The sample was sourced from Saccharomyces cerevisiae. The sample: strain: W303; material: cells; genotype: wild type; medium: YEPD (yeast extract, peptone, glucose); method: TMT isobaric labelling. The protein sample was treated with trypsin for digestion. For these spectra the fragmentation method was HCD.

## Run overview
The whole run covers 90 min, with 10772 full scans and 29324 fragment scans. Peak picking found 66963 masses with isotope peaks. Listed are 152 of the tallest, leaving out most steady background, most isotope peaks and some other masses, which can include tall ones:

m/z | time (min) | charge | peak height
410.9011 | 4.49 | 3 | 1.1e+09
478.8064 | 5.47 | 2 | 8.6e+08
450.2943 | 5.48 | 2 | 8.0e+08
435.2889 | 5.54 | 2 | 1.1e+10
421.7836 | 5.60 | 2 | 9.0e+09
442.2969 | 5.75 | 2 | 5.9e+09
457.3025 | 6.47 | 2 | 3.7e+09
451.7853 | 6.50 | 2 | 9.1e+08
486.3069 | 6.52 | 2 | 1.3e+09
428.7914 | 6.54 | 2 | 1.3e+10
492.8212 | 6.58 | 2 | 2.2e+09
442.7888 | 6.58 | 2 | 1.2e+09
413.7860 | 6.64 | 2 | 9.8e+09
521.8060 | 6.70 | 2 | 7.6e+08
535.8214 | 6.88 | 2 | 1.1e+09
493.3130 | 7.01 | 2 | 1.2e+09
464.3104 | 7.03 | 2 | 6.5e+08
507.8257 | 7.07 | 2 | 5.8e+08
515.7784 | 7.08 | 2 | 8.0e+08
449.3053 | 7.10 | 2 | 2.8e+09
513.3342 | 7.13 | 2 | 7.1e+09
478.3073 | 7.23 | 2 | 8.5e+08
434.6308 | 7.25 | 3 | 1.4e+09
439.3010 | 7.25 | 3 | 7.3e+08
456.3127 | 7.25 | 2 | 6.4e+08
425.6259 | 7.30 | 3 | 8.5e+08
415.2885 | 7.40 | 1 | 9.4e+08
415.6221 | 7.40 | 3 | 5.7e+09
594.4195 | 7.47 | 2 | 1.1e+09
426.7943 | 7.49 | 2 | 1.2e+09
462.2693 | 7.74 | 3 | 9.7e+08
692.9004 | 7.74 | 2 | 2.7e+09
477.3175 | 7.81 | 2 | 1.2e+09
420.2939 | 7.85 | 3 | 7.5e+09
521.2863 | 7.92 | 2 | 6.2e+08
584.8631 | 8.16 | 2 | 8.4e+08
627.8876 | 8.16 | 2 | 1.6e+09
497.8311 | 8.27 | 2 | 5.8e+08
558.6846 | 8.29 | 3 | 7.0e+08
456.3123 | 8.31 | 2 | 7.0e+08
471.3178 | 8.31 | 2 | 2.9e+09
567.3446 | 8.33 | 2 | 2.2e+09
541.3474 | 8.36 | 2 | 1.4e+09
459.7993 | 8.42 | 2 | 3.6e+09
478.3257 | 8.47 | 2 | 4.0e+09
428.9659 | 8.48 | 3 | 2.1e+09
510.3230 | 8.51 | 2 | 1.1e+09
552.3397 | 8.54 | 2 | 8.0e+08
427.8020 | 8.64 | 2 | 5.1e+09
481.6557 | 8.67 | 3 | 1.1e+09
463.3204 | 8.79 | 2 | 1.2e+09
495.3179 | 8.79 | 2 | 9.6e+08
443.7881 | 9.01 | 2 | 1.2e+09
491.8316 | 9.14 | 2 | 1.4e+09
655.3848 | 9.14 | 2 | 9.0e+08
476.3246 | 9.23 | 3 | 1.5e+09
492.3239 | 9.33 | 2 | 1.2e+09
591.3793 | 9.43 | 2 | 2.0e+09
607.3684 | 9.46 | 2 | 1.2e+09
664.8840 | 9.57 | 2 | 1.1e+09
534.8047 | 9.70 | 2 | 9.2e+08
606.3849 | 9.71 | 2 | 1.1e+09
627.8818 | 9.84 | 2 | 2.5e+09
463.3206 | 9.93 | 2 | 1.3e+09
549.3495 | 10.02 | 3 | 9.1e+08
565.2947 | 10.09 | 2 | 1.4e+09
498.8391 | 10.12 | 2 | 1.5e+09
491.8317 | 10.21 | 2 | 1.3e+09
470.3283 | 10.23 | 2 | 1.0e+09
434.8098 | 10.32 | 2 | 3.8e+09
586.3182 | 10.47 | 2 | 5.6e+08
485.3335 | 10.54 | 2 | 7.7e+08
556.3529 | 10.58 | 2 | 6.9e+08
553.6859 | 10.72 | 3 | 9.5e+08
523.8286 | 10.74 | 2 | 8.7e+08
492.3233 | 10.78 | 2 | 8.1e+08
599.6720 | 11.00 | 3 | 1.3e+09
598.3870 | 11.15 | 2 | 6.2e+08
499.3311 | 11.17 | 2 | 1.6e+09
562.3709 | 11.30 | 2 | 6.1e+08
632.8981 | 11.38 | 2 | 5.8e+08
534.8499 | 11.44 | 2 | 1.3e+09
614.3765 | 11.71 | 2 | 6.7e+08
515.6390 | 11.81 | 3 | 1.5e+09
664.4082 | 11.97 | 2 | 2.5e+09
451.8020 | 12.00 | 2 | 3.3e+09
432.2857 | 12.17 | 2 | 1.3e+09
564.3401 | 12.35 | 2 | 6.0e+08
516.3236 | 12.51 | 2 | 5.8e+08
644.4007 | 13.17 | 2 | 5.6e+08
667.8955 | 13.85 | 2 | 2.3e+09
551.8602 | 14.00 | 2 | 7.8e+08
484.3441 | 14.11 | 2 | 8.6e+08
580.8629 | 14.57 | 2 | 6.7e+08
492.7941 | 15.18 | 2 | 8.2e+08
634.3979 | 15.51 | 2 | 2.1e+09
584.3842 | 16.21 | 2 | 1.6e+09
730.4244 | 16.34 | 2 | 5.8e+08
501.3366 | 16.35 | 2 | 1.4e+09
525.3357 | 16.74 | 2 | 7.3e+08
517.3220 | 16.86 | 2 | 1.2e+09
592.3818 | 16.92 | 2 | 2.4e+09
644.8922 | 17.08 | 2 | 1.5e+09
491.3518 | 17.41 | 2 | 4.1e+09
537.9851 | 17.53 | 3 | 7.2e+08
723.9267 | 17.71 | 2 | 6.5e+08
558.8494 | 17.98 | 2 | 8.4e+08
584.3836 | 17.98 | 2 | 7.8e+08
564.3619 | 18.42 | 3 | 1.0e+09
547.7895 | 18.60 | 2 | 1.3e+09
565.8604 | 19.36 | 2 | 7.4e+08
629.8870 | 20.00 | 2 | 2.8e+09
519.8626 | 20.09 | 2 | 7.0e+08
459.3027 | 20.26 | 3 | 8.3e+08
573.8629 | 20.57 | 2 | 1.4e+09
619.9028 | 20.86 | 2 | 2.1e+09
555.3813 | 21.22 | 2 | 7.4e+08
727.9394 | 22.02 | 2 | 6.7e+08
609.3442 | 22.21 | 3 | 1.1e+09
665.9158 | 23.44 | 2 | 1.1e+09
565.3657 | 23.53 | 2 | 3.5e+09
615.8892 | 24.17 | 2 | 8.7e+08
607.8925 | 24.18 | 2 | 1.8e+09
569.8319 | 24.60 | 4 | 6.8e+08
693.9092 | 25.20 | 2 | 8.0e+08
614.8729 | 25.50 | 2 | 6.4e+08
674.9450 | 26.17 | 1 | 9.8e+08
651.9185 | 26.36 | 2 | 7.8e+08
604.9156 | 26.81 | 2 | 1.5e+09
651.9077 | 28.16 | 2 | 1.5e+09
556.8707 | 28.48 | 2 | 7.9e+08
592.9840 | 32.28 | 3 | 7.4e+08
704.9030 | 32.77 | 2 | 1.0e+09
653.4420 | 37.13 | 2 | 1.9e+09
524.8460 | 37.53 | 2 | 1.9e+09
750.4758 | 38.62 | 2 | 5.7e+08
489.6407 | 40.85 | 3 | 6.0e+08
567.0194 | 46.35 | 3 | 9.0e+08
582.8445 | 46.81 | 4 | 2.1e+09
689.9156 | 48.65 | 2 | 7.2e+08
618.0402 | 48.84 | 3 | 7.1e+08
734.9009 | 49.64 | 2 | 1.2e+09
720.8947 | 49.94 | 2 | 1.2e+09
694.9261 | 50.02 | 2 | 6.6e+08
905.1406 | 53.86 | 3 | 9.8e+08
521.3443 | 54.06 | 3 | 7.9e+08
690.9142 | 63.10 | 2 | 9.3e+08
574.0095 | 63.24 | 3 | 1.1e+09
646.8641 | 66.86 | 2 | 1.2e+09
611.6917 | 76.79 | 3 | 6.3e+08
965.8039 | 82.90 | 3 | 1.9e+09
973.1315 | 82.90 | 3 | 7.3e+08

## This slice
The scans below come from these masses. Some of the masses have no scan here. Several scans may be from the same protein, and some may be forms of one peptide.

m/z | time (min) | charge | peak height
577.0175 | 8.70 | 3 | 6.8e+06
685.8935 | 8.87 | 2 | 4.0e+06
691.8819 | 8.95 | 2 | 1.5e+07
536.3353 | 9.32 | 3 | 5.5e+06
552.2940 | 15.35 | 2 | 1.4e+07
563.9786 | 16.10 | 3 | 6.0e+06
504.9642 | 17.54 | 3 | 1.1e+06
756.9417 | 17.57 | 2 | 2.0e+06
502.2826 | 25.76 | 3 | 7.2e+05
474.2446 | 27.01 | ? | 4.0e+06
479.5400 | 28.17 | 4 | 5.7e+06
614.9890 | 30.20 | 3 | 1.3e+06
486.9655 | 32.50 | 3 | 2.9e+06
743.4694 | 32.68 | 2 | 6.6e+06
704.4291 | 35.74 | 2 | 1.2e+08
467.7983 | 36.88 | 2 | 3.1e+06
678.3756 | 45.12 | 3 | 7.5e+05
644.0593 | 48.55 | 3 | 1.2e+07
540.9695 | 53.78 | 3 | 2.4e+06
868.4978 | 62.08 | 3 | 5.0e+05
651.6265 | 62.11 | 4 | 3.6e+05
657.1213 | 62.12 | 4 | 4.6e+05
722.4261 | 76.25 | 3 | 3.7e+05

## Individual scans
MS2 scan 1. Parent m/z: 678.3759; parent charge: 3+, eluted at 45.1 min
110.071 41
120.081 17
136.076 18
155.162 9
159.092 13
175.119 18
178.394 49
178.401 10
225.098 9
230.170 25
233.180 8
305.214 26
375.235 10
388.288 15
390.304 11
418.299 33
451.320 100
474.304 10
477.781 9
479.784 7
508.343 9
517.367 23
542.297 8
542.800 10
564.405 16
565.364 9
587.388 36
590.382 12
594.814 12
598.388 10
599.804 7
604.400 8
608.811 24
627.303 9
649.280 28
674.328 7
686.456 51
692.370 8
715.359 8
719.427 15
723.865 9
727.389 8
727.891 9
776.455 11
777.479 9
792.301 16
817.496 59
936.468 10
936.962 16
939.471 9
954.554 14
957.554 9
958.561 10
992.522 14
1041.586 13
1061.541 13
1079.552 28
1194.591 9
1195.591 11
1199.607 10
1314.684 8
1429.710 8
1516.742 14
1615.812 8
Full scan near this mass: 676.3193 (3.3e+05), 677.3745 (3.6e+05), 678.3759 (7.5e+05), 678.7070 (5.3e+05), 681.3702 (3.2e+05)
Candidate peptides:
1) (tmtpro)-LVSDGTDSHMVLVSLR | near certain
Fragment ions:
| m/z | ion |
|---|---|
| 175.119 | y1 |
| 375.235 | y3 |
| 474.304 | y4 |
| 587.388 | y5 |
| 686.456 | y6 |
| 817.496 | y7 |
| 954.554 | y8 |
| 477.781 | y8^2 |
| 1041.586 | y9 |
| 1314.684 | y12 |
| 1429.710 | y13 |
| 715.359 | y13^2 |
| 1516.742 | y14 |
| 1615.812 | y15 |
| 418.299 | b1 |
| 517.367 | b2 |
| 604.400 | b3 |
| 719.427 | b4 |
| 776.455 | b5 |
| 992.522 | b7 |
| 1079.552 | b8 |
| 608.811 | b9^2 |
| 674.328 | b10^2 |
| 723.865 | b11^2 |
| 1061.541 | b8-18 |
| 599.804 | b9-18^2 |
| 390.304 | a1 |
| 225.098 | internal SH |
| 110.071 | immonium H |
| 305.214 | intact tag |

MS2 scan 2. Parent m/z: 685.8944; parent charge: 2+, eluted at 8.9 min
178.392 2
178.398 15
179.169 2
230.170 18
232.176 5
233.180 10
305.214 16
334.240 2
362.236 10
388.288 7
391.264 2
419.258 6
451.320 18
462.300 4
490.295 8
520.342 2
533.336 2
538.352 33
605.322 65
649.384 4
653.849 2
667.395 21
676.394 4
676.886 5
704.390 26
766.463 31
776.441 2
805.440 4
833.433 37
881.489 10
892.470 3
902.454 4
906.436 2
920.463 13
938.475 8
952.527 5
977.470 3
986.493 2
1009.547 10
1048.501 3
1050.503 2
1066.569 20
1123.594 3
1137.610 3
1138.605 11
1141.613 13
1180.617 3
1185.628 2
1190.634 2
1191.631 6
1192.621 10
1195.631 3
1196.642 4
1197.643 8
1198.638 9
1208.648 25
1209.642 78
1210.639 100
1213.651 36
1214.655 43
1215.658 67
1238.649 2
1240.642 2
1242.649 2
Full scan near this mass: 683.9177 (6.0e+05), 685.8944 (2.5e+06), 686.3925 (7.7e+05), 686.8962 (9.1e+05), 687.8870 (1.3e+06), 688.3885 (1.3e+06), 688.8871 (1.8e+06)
Candidate peptides:
1) (tmtpro)-GGADVESK(tmtpro) | near certain
Fragment ions:
| m/z | ion |
|---|---|
| 451.320 | y1 |
| 538.352 | y2 |
| 667.395 | y3 |
| 766.463 | y4 |
| 881.489 | y5 |
| 952.527 | y6 |
| 1009.547 | y7 |
| 362.236 | b1 |
| 419.258 | b2 |
| 490.295 | b3 |
| 605.322 | b4 |
| 704.390 | b5 |
| 833.433 | b6 |
| 920.463 | b7 |
| 520.342 | y2-18 |
| 649.384 | y3-18 |
| 902.454 | b7-18 |
| 334.240 | a1 |
| 391.264 | a2 |
| 462.300 | a3 |
| 676.394 | a5 |
| 805.440 | a6 |
| 892.470 | a7 |
| 676.886 | precursor-18^2 |
| 305.214 | intact tag |

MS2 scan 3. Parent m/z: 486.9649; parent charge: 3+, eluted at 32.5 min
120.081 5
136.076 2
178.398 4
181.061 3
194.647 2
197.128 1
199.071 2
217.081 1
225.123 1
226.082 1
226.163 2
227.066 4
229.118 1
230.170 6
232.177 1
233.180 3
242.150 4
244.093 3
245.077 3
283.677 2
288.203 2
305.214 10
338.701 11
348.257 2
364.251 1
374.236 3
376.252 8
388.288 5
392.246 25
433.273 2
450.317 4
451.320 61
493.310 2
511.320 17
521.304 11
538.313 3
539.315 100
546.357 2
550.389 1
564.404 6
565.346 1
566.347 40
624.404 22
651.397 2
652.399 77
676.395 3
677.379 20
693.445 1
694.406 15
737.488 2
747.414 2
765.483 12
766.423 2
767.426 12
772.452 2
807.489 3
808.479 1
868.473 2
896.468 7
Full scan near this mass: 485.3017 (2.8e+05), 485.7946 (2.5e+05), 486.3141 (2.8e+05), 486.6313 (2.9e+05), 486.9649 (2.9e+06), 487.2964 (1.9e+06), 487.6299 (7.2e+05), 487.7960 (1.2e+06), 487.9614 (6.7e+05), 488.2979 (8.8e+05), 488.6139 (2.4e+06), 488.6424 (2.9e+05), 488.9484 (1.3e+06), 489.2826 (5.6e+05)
Candidate peptides:
1) (tmtpro)-SFILQDK(tmtpro) | near certain
Fragment ions:
| m/z | ion |
|---|---|
| 451.320 | y1 |
| 226.163 | y1^2 |
| 566.347 | y2 |
| 283.677 | y2^2 |
| 694.406 | y3 |
| 807.489 | y4 |
| 392.246 | b1 |
| 539.315 | b2 |
| 652.399 | b3 |
| 765.483 | b4 |
| 676.395 | y3-18 |
| 677.379 | y3-17 |
| 338.701 | y3-18^2 |
| 521.304 | b2-18 |
| 364.251 | a1 |
| 511.320 | a2 |
| 624.404 | a3 |
| 737.488 | a4 |
| 242.150 | internal LQ |
| 244.093 | internal QD |
| 120.081 | immonium F |
| 305.214 | intact tag |

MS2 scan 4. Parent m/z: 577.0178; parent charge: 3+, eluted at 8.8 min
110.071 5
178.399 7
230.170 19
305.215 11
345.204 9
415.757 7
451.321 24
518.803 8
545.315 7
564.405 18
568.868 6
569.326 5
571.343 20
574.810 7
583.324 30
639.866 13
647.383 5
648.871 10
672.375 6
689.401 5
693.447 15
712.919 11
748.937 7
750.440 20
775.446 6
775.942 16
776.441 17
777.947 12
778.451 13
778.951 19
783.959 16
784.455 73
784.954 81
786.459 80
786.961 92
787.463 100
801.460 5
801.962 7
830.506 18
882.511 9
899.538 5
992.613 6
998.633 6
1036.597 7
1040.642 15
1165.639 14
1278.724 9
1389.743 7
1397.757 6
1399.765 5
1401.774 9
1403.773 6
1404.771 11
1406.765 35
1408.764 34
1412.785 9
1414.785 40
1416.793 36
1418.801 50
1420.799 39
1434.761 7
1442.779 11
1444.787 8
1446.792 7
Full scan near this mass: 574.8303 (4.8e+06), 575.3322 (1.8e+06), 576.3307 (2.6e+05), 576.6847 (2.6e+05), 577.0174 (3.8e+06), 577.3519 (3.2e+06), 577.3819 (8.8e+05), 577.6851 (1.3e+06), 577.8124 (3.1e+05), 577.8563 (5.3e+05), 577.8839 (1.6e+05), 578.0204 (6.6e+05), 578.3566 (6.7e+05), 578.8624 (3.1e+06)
Candidate peptides:
1) (tmtpro)-NNRPIHEIK(tmtpro) | near certain
Fragment ions:
| m/z | ion |
|---|---|
| 451.321 | y1 |
| 564.405 | y2 |
| 693.447 | y3 |
| 830.506 | y4 |
| 415.757 | y4^2 |
| 1040.642 | y6 |
| 689.401 | b3 |
| 345.204 | b3^2 |
| 786.459 | b4 |
| 899.538 | b5 |
| 1036.597 | b6 |
| 518.803 | b6^2 |
| 1165.639 | b7 |
| 583.324 | b7^2 |
| 1278.724 | b8 |
| 639.866 | b8^2 |
| 647.383 | y8-17^2 |
| 672.375 | b3-17 |
| 882.511 | b5-17 |
| 574.810 | b7-17^2 |
| 571.343 | precursor-17^3 |
| 110.071 | immonium H |
| 305.215 | intact tag |

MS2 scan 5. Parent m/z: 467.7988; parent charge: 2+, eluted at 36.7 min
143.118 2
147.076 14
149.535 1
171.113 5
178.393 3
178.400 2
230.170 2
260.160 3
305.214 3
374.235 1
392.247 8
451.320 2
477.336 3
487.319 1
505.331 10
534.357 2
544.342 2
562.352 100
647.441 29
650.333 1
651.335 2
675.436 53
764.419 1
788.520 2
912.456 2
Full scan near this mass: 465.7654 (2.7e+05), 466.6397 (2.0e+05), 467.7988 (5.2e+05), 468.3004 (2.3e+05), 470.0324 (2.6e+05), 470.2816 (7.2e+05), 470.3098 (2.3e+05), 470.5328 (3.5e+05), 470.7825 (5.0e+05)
Candidate peptides:
1) (tmtpro)-SLGIIGA | toss-up
2) (tmtpro)-SLGILGA | toss-up
Fragment ions, assuming the first:
| m/z | ion |
|---|---|
| 147.076 | y2 |
| 260.160 | y3 |
| 392.247 | b1 |
| 505.331 | b2 |
| 562.352 | b3 |
| 675.436 | b4 |
| 788.520 | b5 |
| 487.319 | b2-18 |
| 544.342 | b3-18 |
| 477.336 | a2 |
| 534.357 | a3 |
| 647.441 | a4 |
| 143.118 | internal LG-28 |
| 171.113 | internal LG |
| 305.214 | intact tag |

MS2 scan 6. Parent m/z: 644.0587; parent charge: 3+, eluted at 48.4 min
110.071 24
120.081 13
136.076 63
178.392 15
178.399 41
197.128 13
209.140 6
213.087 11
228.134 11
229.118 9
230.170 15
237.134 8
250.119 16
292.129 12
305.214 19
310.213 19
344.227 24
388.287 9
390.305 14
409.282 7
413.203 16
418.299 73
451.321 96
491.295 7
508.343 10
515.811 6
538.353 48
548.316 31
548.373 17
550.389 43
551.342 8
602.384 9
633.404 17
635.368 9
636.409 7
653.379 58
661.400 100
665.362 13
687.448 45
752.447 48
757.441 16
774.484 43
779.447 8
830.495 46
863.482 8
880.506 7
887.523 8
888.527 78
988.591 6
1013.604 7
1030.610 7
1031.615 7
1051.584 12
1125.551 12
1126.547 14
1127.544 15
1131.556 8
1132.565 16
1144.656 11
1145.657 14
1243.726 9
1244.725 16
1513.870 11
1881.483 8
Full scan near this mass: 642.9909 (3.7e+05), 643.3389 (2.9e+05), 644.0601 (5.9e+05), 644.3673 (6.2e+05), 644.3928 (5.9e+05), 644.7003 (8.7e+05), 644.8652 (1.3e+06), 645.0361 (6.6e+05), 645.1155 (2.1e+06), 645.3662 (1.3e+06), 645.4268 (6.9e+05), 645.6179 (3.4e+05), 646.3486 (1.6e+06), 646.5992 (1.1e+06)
Candidate peptides:
1) (tmtpro)-IPSLDLSNVHVK(tmtpro) | near certain
Fragment ions:
| m/z | ion |
|---|---|
| 451.321 | y1 |
| 550.389 | y2 |
| 687.448 | y3 |
| 344.227 | y3^2 |
| 418.299 | b1 |
| 602.384 | b3 |
| 830.495 | b5 |
| 1030.610 | b7 |
| 1144.656 | b8 |
| 1243.726 | b9 |
| 390.305 | a1 |
| 413.203 | internal PSLD |
| 110.071 | immonium H |
| 305.214 | intact tag |
| 1031.615 | b7+i |
| 1145.657 | b8+i |

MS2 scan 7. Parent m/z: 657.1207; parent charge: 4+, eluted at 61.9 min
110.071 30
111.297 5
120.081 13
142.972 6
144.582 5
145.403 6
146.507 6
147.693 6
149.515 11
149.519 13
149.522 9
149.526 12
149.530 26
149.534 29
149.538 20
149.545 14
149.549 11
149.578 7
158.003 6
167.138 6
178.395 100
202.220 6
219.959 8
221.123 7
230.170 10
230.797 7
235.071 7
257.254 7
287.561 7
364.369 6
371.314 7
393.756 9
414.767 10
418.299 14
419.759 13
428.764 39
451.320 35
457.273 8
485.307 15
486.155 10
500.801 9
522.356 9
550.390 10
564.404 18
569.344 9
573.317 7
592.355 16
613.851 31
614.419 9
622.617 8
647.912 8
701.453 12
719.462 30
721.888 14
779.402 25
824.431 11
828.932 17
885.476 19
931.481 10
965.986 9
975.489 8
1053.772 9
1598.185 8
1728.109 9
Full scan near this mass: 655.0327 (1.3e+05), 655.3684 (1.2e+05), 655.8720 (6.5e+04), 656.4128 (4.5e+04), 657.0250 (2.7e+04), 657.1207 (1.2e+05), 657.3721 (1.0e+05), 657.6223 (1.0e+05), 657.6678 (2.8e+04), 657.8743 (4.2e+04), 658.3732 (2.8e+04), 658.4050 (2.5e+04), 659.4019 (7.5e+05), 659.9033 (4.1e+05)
Candidate peptides:
1) (tmtpro)-LITSHLVDTDPEVDSIIK(tmtpro) plus a sodium ion in place of a proton (+21.982 Da), site not determined | very likely
Fragment ions:
| m/z | ion |
|---|---|
| 451.320 | y1 |
| 564.404 | y2 |
| 500.801 | y6^2 |
| 613.851 | y8^2 |
| 721.888 | y10^2 |
| 779.402 | y11^2 |
| 828.932 | y12^2 |
| 885.476 | y13^2 |
| 418.299 | b1 |
| 719.462 | b4 |
| 428.764 | b5^2 |
| 485.307 | b6^2 |
| 592.355 | b8^2 |
| 931.481 | b14^2 |
| 614.419 | b3-18 |
| 701.453 | b4-18 |
| 419.759 | b5-18^2 |
| 965.986 | b15-18^2 |
| 110.071 | immonium H |

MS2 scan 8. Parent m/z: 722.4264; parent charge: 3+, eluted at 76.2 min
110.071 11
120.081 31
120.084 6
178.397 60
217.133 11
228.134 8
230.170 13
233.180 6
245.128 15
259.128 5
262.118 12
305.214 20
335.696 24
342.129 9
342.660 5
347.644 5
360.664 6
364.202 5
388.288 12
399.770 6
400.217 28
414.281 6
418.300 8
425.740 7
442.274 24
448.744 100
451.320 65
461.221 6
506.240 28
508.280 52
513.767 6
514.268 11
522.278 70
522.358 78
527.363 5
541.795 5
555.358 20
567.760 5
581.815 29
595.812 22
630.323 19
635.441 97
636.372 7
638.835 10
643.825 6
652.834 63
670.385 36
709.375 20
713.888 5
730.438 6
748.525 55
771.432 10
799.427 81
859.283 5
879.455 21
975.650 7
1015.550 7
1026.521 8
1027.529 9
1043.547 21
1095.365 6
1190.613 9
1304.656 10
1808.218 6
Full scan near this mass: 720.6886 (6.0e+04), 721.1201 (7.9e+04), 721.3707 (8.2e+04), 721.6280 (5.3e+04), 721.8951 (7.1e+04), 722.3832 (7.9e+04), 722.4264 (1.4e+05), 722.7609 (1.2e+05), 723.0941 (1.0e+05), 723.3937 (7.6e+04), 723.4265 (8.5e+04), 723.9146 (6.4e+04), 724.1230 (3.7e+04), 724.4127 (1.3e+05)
Candidate peptides:
1) (tmtpro)-HIDEPFFNIILAK(tmtpro) | near certain
Fragment ions:
| m/z | ion |
|---|---|
| 451.320 | y1 |
| 522.358 | y2 |
| 635.441 | y3 |
| 748.525 | y4 |
| 975.650 | y6 |
| 442.274 | b1 |
| 555.358 | b2 |
| 670.385 | b3 |
| 335.696 | b3^2 |
| 799.427 | b4 |
| 400.217 | b4^2 |
| 448.744 | b5^2 |
| 1043.547 | b6 |
| 522.278 | b6^2 |
| 1190.613 | b7 |
| 595.812 | b7^2 |
| 1304.656 | b8 |
| 652.834 | b8^2 |
| 709.375 | b9^2 |
| 643.825 | b8-18^2 |
| 414.281 | a1 |
| 527.363 | a2 |
| 771.432 | a4 |
| 1015.550 | a6 |
| 217.133 | internal PF-28 |
| 228.134 | internal NI |
| 245.128 | internal PF |
| 262.118 | internal FN |
| 342.129 | internal DEP |
| 506.240 | internal PFFN |
| 110.071 | immonium H |
| 120.081 | immonium F |
| 305.214 | intact tag |

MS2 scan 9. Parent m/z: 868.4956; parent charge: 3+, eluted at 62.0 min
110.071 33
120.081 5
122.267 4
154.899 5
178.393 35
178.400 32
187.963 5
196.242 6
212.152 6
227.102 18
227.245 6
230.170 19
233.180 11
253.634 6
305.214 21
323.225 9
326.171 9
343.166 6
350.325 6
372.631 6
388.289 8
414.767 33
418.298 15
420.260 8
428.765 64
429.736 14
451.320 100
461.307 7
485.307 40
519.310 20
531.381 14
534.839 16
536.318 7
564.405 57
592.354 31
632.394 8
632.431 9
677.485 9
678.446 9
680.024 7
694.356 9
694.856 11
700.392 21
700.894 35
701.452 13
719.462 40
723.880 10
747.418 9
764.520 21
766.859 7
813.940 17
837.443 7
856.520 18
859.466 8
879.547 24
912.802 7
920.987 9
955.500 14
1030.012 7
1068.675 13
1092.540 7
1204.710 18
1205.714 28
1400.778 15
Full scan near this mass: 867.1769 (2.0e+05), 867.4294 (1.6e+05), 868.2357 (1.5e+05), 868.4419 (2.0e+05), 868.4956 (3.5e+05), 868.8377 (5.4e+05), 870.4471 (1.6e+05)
Compared with scan 7, this peptide measures about 21.99 Da lighter. Recurring here: scan 7's b1, b4, b5^2, b6^2, b8^2, y1 and y2.
Candidate peptides:
1) (tmtpro)-LITSHLVDTDPEVDSIIK(tmtpro) | near certain
Fragment ions:
| m/z | ion |
|---|---|
| 451.320 | y1 |
| 564.405 | y2 |
| 677.485 | y3 |
| 764.520 | y4 |
| 879.547 | y5 |
| 1204.710 | y8 |
| 418.298 | b1 |
| 531.381 | b2 |
| 632.431 | b3 |
| 719.462 | b4 |
| 856.520 | b5 |
| 428.765 | b5^2 |
| 485.307 | b6^2 |
| 1068.675 | b7 |
| 534.839 | b7^2 |
| 592.354 | b8^2 |
| 700.392 | b10^2 |
| 701.452 | b4-18 |
| 227.102 | internal PE |
| 326.171 | internal PEV |
| 110.071 | immonium H |
| 305.214 | intact tag |
| 700.894 | b10^2+i |

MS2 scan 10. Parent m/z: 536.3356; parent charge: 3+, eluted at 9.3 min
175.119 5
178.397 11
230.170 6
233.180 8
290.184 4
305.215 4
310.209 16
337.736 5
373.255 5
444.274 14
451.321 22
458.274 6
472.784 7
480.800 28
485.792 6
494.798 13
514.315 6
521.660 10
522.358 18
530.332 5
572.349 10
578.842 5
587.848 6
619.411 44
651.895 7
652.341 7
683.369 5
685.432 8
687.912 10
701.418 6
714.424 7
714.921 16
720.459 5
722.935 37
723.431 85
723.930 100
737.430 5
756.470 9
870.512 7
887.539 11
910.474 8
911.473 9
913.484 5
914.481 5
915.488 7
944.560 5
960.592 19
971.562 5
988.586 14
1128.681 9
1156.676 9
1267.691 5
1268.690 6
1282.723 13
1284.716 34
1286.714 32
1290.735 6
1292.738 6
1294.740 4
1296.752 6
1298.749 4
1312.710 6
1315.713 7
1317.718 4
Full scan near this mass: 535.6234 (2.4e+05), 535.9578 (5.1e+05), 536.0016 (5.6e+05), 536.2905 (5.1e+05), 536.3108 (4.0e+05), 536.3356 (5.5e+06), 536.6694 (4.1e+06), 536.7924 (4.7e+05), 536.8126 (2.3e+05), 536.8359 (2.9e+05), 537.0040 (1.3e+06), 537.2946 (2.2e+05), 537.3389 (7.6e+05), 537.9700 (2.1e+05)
Candidate peptides:
1) (tmtpro)-RQLANTPAK(tmtpro) | near certain
Fragment ions:
| m/z | ion |
|---|---|
| 451.321 | y1 |
| 522.358 | y2 |
| 619.411 | y3 |
| 310.209 | y3^2 |
| 720.459 | y4 |
| 887.539 | b5 |
| 444.274 | b5^2 |
| 988.586 | b6 |
| 494.798 | b6^2 |
| 1156.676 | b8 |
| 578.842 | b8^2 |
| 1128.681 | y8-18 |
| 572.349 | b2-17 |
| 685.432 | b3-17 |
| 756.470 | b4-17 |
| 870.512 | b5-17 |
| 971.562 | b6-17 |
| 485.792 | b6-18^2 |
| 960.592 | a6 |
| 530.332 | precursor-18^3 |
| 305.215 | intact tag |

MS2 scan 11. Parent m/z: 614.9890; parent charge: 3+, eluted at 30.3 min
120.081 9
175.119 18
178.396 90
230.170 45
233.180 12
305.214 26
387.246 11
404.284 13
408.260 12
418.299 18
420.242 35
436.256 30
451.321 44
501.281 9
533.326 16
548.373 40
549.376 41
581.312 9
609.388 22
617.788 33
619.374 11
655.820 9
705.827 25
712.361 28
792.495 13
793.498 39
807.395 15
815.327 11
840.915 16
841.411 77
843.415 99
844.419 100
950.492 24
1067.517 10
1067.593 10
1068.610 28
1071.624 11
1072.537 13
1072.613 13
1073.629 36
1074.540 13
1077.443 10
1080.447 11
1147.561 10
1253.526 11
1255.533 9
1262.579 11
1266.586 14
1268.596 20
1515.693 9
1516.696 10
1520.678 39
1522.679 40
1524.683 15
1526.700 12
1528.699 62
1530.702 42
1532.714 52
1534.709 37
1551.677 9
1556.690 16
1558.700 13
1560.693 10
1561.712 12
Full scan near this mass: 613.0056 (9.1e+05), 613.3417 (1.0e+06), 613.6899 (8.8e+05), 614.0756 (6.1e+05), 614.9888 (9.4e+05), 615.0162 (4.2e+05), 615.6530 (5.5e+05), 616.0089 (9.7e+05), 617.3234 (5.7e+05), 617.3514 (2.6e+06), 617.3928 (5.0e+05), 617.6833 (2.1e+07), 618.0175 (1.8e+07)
Candidate peptides:
1) (tmtpro)-DIYGWTGDASK(tmtpro), carrying a sodium ion in place of a proton (+21.982 Da) at an undetermined site | toss-up
Fragment ions:
| m/z | ion |
|---|---|
| 451.321 | y1 |
| 609.388 | y3 |
| 1147.561 | y8 |
| 655.820 | y9^2 |
| 712.361 | y10^2 |
| 420.242 | b1 |
| 533.326 | b2 |
| 1072.537 | y7-18 |
| 305.214 | intact tag |

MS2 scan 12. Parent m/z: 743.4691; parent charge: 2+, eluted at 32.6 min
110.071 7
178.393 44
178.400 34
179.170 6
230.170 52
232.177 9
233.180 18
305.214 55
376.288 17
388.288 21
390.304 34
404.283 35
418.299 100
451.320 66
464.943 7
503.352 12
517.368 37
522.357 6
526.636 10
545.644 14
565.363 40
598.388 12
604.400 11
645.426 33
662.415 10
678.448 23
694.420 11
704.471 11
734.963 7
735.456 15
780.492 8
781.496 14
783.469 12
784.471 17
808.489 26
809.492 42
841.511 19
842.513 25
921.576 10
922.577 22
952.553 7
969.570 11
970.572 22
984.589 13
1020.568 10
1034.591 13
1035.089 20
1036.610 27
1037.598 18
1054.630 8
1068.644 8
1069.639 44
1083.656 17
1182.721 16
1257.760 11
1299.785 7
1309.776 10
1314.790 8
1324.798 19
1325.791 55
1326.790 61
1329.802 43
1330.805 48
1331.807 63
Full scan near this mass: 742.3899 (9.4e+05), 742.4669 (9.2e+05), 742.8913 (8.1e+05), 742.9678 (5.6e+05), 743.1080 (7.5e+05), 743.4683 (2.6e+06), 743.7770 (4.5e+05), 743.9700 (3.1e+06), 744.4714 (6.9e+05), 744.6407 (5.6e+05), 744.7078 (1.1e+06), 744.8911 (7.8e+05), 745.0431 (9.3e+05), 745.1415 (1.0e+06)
Candidate peptides:
1) (tmtpro)-IVQYINK(tmtpro) | near certain
Fragment ions:
| m/z | ion |
|---|---|
| 451.320 | y1 |
| 565.363 | y2 |
| 678.448 | y3 |
| 841.511 | y4 |
| 969.570 | y5 |
| 1068.644 | y6 |
| 418.299 | b1 |
| 517.368 | b2 |
| 645.426 | b3 |
| 808.489 | b4 |
| 921.576 | b5 |
| 390.304 | a1 |
| 780.492 | a4 |
| 734.963 | precursor-17^2 |
| 305.214 | intact tag |

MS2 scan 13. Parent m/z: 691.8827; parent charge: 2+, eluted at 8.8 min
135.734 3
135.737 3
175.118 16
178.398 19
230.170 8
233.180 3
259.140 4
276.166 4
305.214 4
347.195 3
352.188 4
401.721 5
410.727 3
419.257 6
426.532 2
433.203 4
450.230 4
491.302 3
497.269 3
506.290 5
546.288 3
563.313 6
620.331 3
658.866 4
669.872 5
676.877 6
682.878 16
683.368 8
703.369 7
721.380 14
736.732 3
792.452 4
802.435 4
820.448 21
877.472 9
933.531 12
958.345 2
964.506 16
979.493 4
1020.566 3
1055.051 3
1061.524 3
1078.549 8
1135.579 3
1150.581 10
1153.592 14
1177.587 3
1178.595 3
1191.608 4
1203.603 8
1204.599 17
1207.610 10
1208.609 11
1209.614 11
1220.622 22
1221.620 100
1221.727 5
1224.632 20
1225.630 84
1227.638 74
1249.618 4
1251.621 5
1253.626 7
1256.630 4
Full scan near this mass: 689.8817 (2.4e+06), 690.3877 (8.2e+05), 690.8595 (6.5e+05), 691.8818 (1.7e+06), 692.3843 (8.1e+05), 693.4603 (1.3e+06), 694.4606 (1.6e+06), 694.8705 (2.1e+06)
Candidate peptides:
1) (tmtpro)-NSGGTVLSSTR | near certain
Fragment ions:
| m/z | ion |
|---|---|
| 175.118 | y1 |
| 276.166 | y2 |
| 450.230 | y4 |
| 410.727 | y8^2 |
| 877.472 | y9 |
| 964.506 | y10 |
| 419.257 | b1 |
| 506.290 | b2 |
| 563.313 | b3 |
| 620.331 | b4 |
| 721.380 | b5 |
| 820.448 | b6 |
| 933.531 | b7 |
| 1020.566 | b8 |
| 259.140 | y2-17 |
| 433.203 | y4-17 |
| 401.721 | y8-18^2 |
| 546.288 | b3-17 |
| 703.369 | b5-18 |
| 802.435 | b6-18 |
| 1191.608 | b10-17 |
| 792.452 | a6 |
| 682.878 | precursor-18^2 |
| 683.368 | precursor-17^2 |
| 305.214 | intact tag |

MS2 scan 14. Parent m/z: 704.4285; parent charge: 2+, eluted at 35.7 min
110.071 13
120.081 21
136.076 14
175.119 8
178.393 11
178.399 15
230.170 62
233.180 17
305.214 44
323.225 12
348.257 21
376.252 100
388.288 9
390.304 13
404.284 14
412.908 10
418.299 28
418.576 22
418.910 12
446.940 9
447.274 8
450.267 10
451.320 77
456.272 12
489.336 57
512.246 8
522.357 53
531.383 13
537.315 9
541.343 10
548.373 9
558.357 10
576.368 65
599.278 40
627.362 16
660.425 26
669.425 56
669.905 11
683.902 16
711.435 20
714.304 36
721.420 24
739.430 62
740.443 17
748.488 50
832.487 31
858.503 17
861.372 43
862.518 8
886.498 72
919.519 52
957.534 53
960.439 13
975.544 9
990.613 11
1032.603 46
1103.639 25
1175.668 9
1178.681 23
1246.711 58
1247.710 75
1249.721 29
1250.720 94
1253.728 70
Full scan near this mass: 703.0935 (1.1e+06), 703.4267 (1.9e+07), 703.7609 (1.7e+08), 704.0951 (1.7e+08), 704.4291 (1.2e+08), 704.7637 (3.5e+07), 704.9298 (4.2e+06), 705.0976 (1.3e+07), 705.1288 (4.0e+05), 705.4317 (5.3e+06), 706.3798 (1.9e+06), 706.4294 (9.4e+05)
Candidate peptides:
1) (tmtpro)-LASYFAK(tmtpro) | likely
2) (tmtpro)-LAYSFAK(tmtpro) | long shot
Fragment ions, assuming the first:
| m/z | ion |
|---|---|
| 451.320 | y1 |
| 522.357 | y2 |
| 669.425 | y3 |
| 832.487 | y4 |
| 919.519 | y5 |
| 418.299 | b1 |
| 489.336 | b2 |
| 576.368 | b3 |
| 739.430 | b4 |
| 886.498 | b5 |
| 957.534 | b6 |
| 558.357 | b3-18 |
| 721.420 | b4-18 |
| 390.304 | a1 |
| 548.373 | a3 |
| 711.435 | a4 |
| 858.503 | a5 |
| 120.081 | immonium F |
| 136.076 | immonium Y |
| 305.214 | intact tag |

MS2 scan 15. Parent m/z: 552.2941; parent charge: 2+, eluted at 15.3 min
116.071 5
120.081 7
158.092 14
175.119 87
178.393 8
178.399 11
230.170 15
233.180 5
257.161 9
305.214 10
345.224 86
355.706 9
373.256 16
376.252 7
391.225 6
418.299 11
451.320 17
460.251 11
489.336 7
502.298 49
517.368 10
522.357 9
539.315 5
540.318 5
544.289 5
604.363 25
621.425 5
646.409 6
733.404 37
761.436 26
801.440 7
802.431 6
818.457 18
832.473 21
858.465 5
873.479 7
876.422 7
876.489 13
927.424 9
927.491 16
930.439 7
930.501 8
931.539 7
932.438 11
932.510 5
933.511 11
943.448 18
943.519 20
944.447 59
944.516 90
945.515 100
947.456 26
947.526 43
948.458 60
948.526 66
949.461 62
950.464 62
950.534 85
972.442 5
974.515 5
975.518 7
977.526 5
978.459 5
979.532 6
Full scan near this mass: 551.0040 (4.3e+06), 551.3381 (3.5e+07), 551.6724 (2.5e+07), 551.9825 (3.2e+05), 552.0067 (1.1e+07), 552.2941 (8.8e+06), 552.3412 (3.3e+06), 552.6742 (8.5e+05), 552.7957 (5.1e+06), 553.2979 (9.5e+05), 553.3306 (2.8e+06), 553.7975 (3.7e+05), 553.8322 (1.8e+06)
Candidate peptides:
1) (tmtpro)-SFFGGER | likely
Fragment ions:
| m/z | ion |
|---|---|
| 175.119 | y1 |
| 539.315 | b2 |
| 158.092 | y1-17 |
| 120.081 | immonium F |
| 305.214 | intact tag |

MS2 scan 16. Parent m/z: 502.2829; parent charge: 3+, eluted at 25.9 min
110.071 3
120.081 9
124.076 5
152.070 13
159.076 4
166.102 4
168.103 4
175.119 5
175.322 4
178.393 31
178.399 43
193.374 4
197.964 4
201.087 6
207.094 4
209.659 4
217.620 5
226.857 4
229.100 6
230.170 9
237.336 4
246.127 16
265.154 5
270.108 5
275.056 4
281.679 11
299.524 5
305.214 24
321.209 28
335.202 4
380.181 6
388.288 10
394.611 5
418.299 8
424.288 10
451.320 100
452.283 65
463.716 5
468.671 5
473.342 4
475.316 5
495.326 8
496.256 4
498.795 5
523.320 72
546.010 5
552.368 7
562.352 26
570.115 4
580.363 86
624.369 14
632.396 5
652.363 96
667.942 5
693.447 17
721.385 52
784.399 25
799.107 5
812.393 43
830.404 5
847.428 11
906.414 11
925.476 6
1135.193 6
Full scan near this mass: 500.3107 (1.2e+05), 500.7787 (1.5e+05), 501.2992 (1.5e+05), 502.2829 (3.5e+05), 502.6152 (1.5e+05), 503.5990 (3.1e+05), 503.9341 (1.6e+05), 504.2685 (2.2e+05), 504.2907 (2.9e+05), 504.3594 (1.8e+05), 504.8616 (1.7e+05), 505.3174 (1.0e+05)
Candidate peptides: no peptide assigned

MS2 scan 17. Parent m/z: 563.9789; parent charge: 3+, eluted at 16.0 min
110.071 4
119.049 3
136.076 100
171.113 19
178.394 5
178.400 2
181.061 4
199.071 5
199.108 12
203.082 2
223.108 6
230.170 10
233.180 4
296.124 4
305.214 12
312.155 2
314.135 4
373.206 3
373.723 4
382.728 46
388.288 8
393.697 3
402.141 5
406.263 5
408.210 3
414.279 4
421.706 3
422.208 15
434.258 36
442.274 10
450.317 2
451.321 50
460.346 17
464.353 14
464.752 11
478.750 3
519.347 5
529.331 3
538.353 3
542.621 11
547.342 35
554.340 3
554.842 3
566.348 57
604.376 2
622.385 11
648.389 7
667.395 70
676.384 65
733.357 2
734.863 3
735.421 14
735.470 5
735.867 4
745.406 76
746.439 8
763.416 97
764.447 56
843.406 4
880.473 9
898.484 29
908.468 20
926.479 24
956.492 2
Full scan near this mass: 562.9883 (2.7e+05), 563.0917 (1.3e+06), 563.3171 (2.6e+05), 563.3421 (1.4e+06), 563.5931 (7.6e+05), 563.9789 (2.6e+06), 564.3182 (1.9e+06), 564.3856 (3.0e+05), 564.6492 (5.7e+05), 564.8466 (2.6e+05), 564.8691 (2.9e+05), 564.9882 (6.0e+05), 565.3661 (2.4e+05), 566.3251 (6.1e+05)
Candidate peptides:
1) (tmtpro)-ELESYPTDK(tmtpro) | near certain
Fragment ions:
| m/z | ion |
|---|---|
| 451.321 | y1 |
| 566.348 | y2 |
| 667.395 | y3 |
| 764.447 | y4 |
| 382.728 | y4^2 |
| 434.258 | b1 |
| 547.342 | b2 |
| 676.384 | b3 |
| 763.416 | b4 |
| 926.479 | b5 |
| 746.439 | y4-18 |
| 373.723 | y4-18^2 |
| 529.331 | b2-18 |
| 745.406 | b4-18 |
| 908.468 | b5-18 |
| 406.263 | a1 |
| 519.347 | a2 |
| 648.389 | a3 |
| 735.421 | a4 |
| 898.484 | a5 |
| 171.113 | internal PT-28 |
| 199.108 | internal PT |
| 296.124 | internal PTD-18 |
| 314.135 | internal PTD |
| 136.076 | immonium Y |
| 305.214 | intact tag |

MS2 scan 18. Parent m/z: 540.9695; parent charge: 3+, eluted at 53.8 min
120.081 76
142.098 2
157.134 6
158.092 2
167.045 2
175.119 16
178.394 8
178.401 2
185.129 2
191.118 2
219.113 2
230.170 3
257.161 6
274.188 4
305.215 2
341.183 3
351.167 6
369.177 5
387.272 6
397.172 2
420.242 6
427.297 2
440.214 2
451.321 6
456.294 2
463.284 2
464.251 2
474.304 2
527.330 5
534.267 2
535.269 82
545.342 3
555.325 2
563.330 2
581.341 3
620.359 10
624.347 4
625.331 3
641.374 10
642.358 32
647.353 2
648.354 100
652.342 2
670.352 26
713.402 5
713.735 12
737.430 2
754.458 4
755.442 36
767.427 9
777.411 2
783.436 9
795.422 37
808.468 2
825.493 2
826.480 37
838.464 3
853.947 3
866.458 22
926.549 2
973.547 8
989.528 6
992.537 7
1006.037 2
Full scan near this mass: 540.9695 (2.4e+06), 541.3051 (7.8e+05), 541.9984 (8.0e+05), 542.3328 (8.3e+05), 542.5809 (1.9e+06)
Candidate peptides: unidentified

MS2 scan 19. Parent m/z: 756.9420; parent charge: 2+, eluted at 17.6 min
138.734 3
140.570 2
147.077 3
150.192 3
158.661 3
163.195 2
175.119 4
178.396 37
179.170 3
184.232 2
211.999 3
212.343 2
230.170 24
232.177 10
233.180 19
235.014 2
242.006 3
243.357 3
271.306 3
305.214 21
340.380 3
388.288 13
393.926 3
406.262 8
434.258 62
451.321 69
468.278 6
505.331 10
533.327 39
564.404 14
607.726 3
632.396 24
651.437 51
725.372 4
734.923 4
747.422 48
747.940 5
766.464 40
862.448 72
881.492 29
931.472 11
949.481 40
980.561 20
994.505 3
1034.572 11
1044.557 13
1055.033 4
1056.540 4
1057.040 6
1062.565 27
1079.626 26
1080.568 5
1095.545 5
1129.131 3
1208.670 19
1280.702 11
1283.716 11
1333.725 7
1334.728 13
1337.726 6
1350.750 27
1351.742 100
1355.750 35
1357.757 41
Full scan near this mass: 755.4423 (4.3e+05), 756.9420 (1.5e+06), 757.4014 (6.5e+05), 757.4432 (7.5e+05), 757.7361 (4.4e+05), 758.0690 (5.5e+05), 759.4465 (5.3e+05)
Candidate peptides:
1) (tmtpro)-EVVDDSIK(tmtpro) | near certain
Fragment ions:
| m/z | ion |
|---|---|
| 451.321 | y1 |
| 564.404 | y2 |
| 651.437 | y3 |
| 766.464 | y4 |
| 881.492 | y5 |
| 980.561 | y6 |
| 1079.626 | y7 |
| 434.258 | b1 |
| 533.327 | b2 |
| 632.396 | b3 |
| 747.422 | b4 |
| 862.448 | b5 |
| 949.481 | b6 |
| 1062.565 | b7 |
| 931.472 | b6-18 |
| 1044.557 | b7-18 |
| 406.262 | a1 |
| 505.331 | a2 |
| 1034.572 | a7 |
| 747.940 | precursor-18^2 |
| 305.214 | intact tag |

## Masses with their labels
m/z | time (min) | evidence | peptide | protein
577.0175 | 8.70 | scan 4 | (tmtpro)-NNRPIHEIK(tmtpro) | FYV4
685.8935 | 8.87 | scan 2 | (tmtpro)-GGADVESK(tmtpro) | PST1
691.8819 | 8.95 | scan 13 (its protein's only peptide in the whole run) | (tmtpro)-NSGGTVLSSTR | UTR2 (rests on one peptide)
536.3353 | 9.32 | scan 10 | (tmtpro)-RQLANTPAK(tmtpro) | HSP26
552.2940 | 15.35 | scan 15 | (tmtpro)-SFFGGER (uncertain) | FYV4, if the peptide is right
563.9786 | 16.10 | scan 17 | (tmtpro)-ELESYPTDK(tmtpro) | PFD1
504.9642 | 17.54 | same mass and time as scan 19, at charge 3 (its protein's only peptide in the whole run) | (tmtpro)-EVVDDSIK(tmtpro) | YDR415C (rests on one peptide)
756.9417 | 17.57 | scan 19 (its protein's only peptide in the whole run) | (tmtpro)-EVVDDSIK(tmtpro) | YDR415C (rests on one peptide)
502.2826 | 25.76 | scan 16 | not assigned | -
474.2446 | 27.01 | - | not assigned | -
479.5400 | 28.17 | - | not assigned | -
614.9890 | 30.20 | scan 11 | (tmtpro)-DIYGWTGDASK(tmtpro) + a sodium ion in place of a proton (+21.982 Da) (site open) (only a guess) | HXK1, if the peptide is right
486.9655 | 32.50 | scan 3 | (tmtpro)-SFILQDK(tmtpro) | PFD1
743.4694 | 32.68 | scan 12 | (tmtpro)-IVQYINK(tmtpro) | SHM2
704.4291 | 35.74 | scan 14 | (tmtpro)-LASYFAK(tmtpro) (uncertain) | -
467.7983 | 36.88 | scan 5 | (tmtpro)-SLGIIGA (I or L uncertain) | HXK1 (or a close relative)
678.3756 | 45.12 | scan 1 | (tmtpro)-LVSDGTDSHMVLVSLR | SHM2 (or a close relative)
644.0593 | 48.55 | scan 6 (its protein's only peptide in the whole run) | (tmtpro)-IPSLDLSNVHVK(tmtpro) | RFC1 (rests on one peptide)
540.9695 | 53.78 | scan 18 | not assigned | -
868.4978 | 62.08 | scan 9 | (tmtpro)-LITSHLVDTDPEVDSIIK(tmtpro) | SHM2
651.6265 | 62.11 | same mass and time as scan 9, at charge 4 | (tmtpro)-LITSHLVDTDPEVDSIIK(tmtpro) | SHM2
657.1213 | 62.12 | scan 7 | (tmtpro)-LITSHLVDTDPEVDSIIK(tmtpro), carrying a sodium ion in place of a proton (+21.982 Da) at an undetermined site | SHM2
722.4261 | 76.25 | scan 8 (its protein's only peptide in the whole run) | (tmtpro)-HIDEPFFNIILAK(tmtpro) | YBR238C (rests on one peptide)

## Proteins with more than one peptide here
- Scans 1, 7, 9 and 12: 3 peptides of Serine hydroxymethyltransferase, cytosolic (SHM2, P37291). These scans cover residues 12-29, 340-355 and 412-418 of its 469 residues. 1 of the peptides could also come from a close relative.
- Scans 3 and 17: 2 peptides of Prefoldin subunit 1 (PFD1, P46988). These scans cover residues 42-50 and 58-64 of its 109 residues.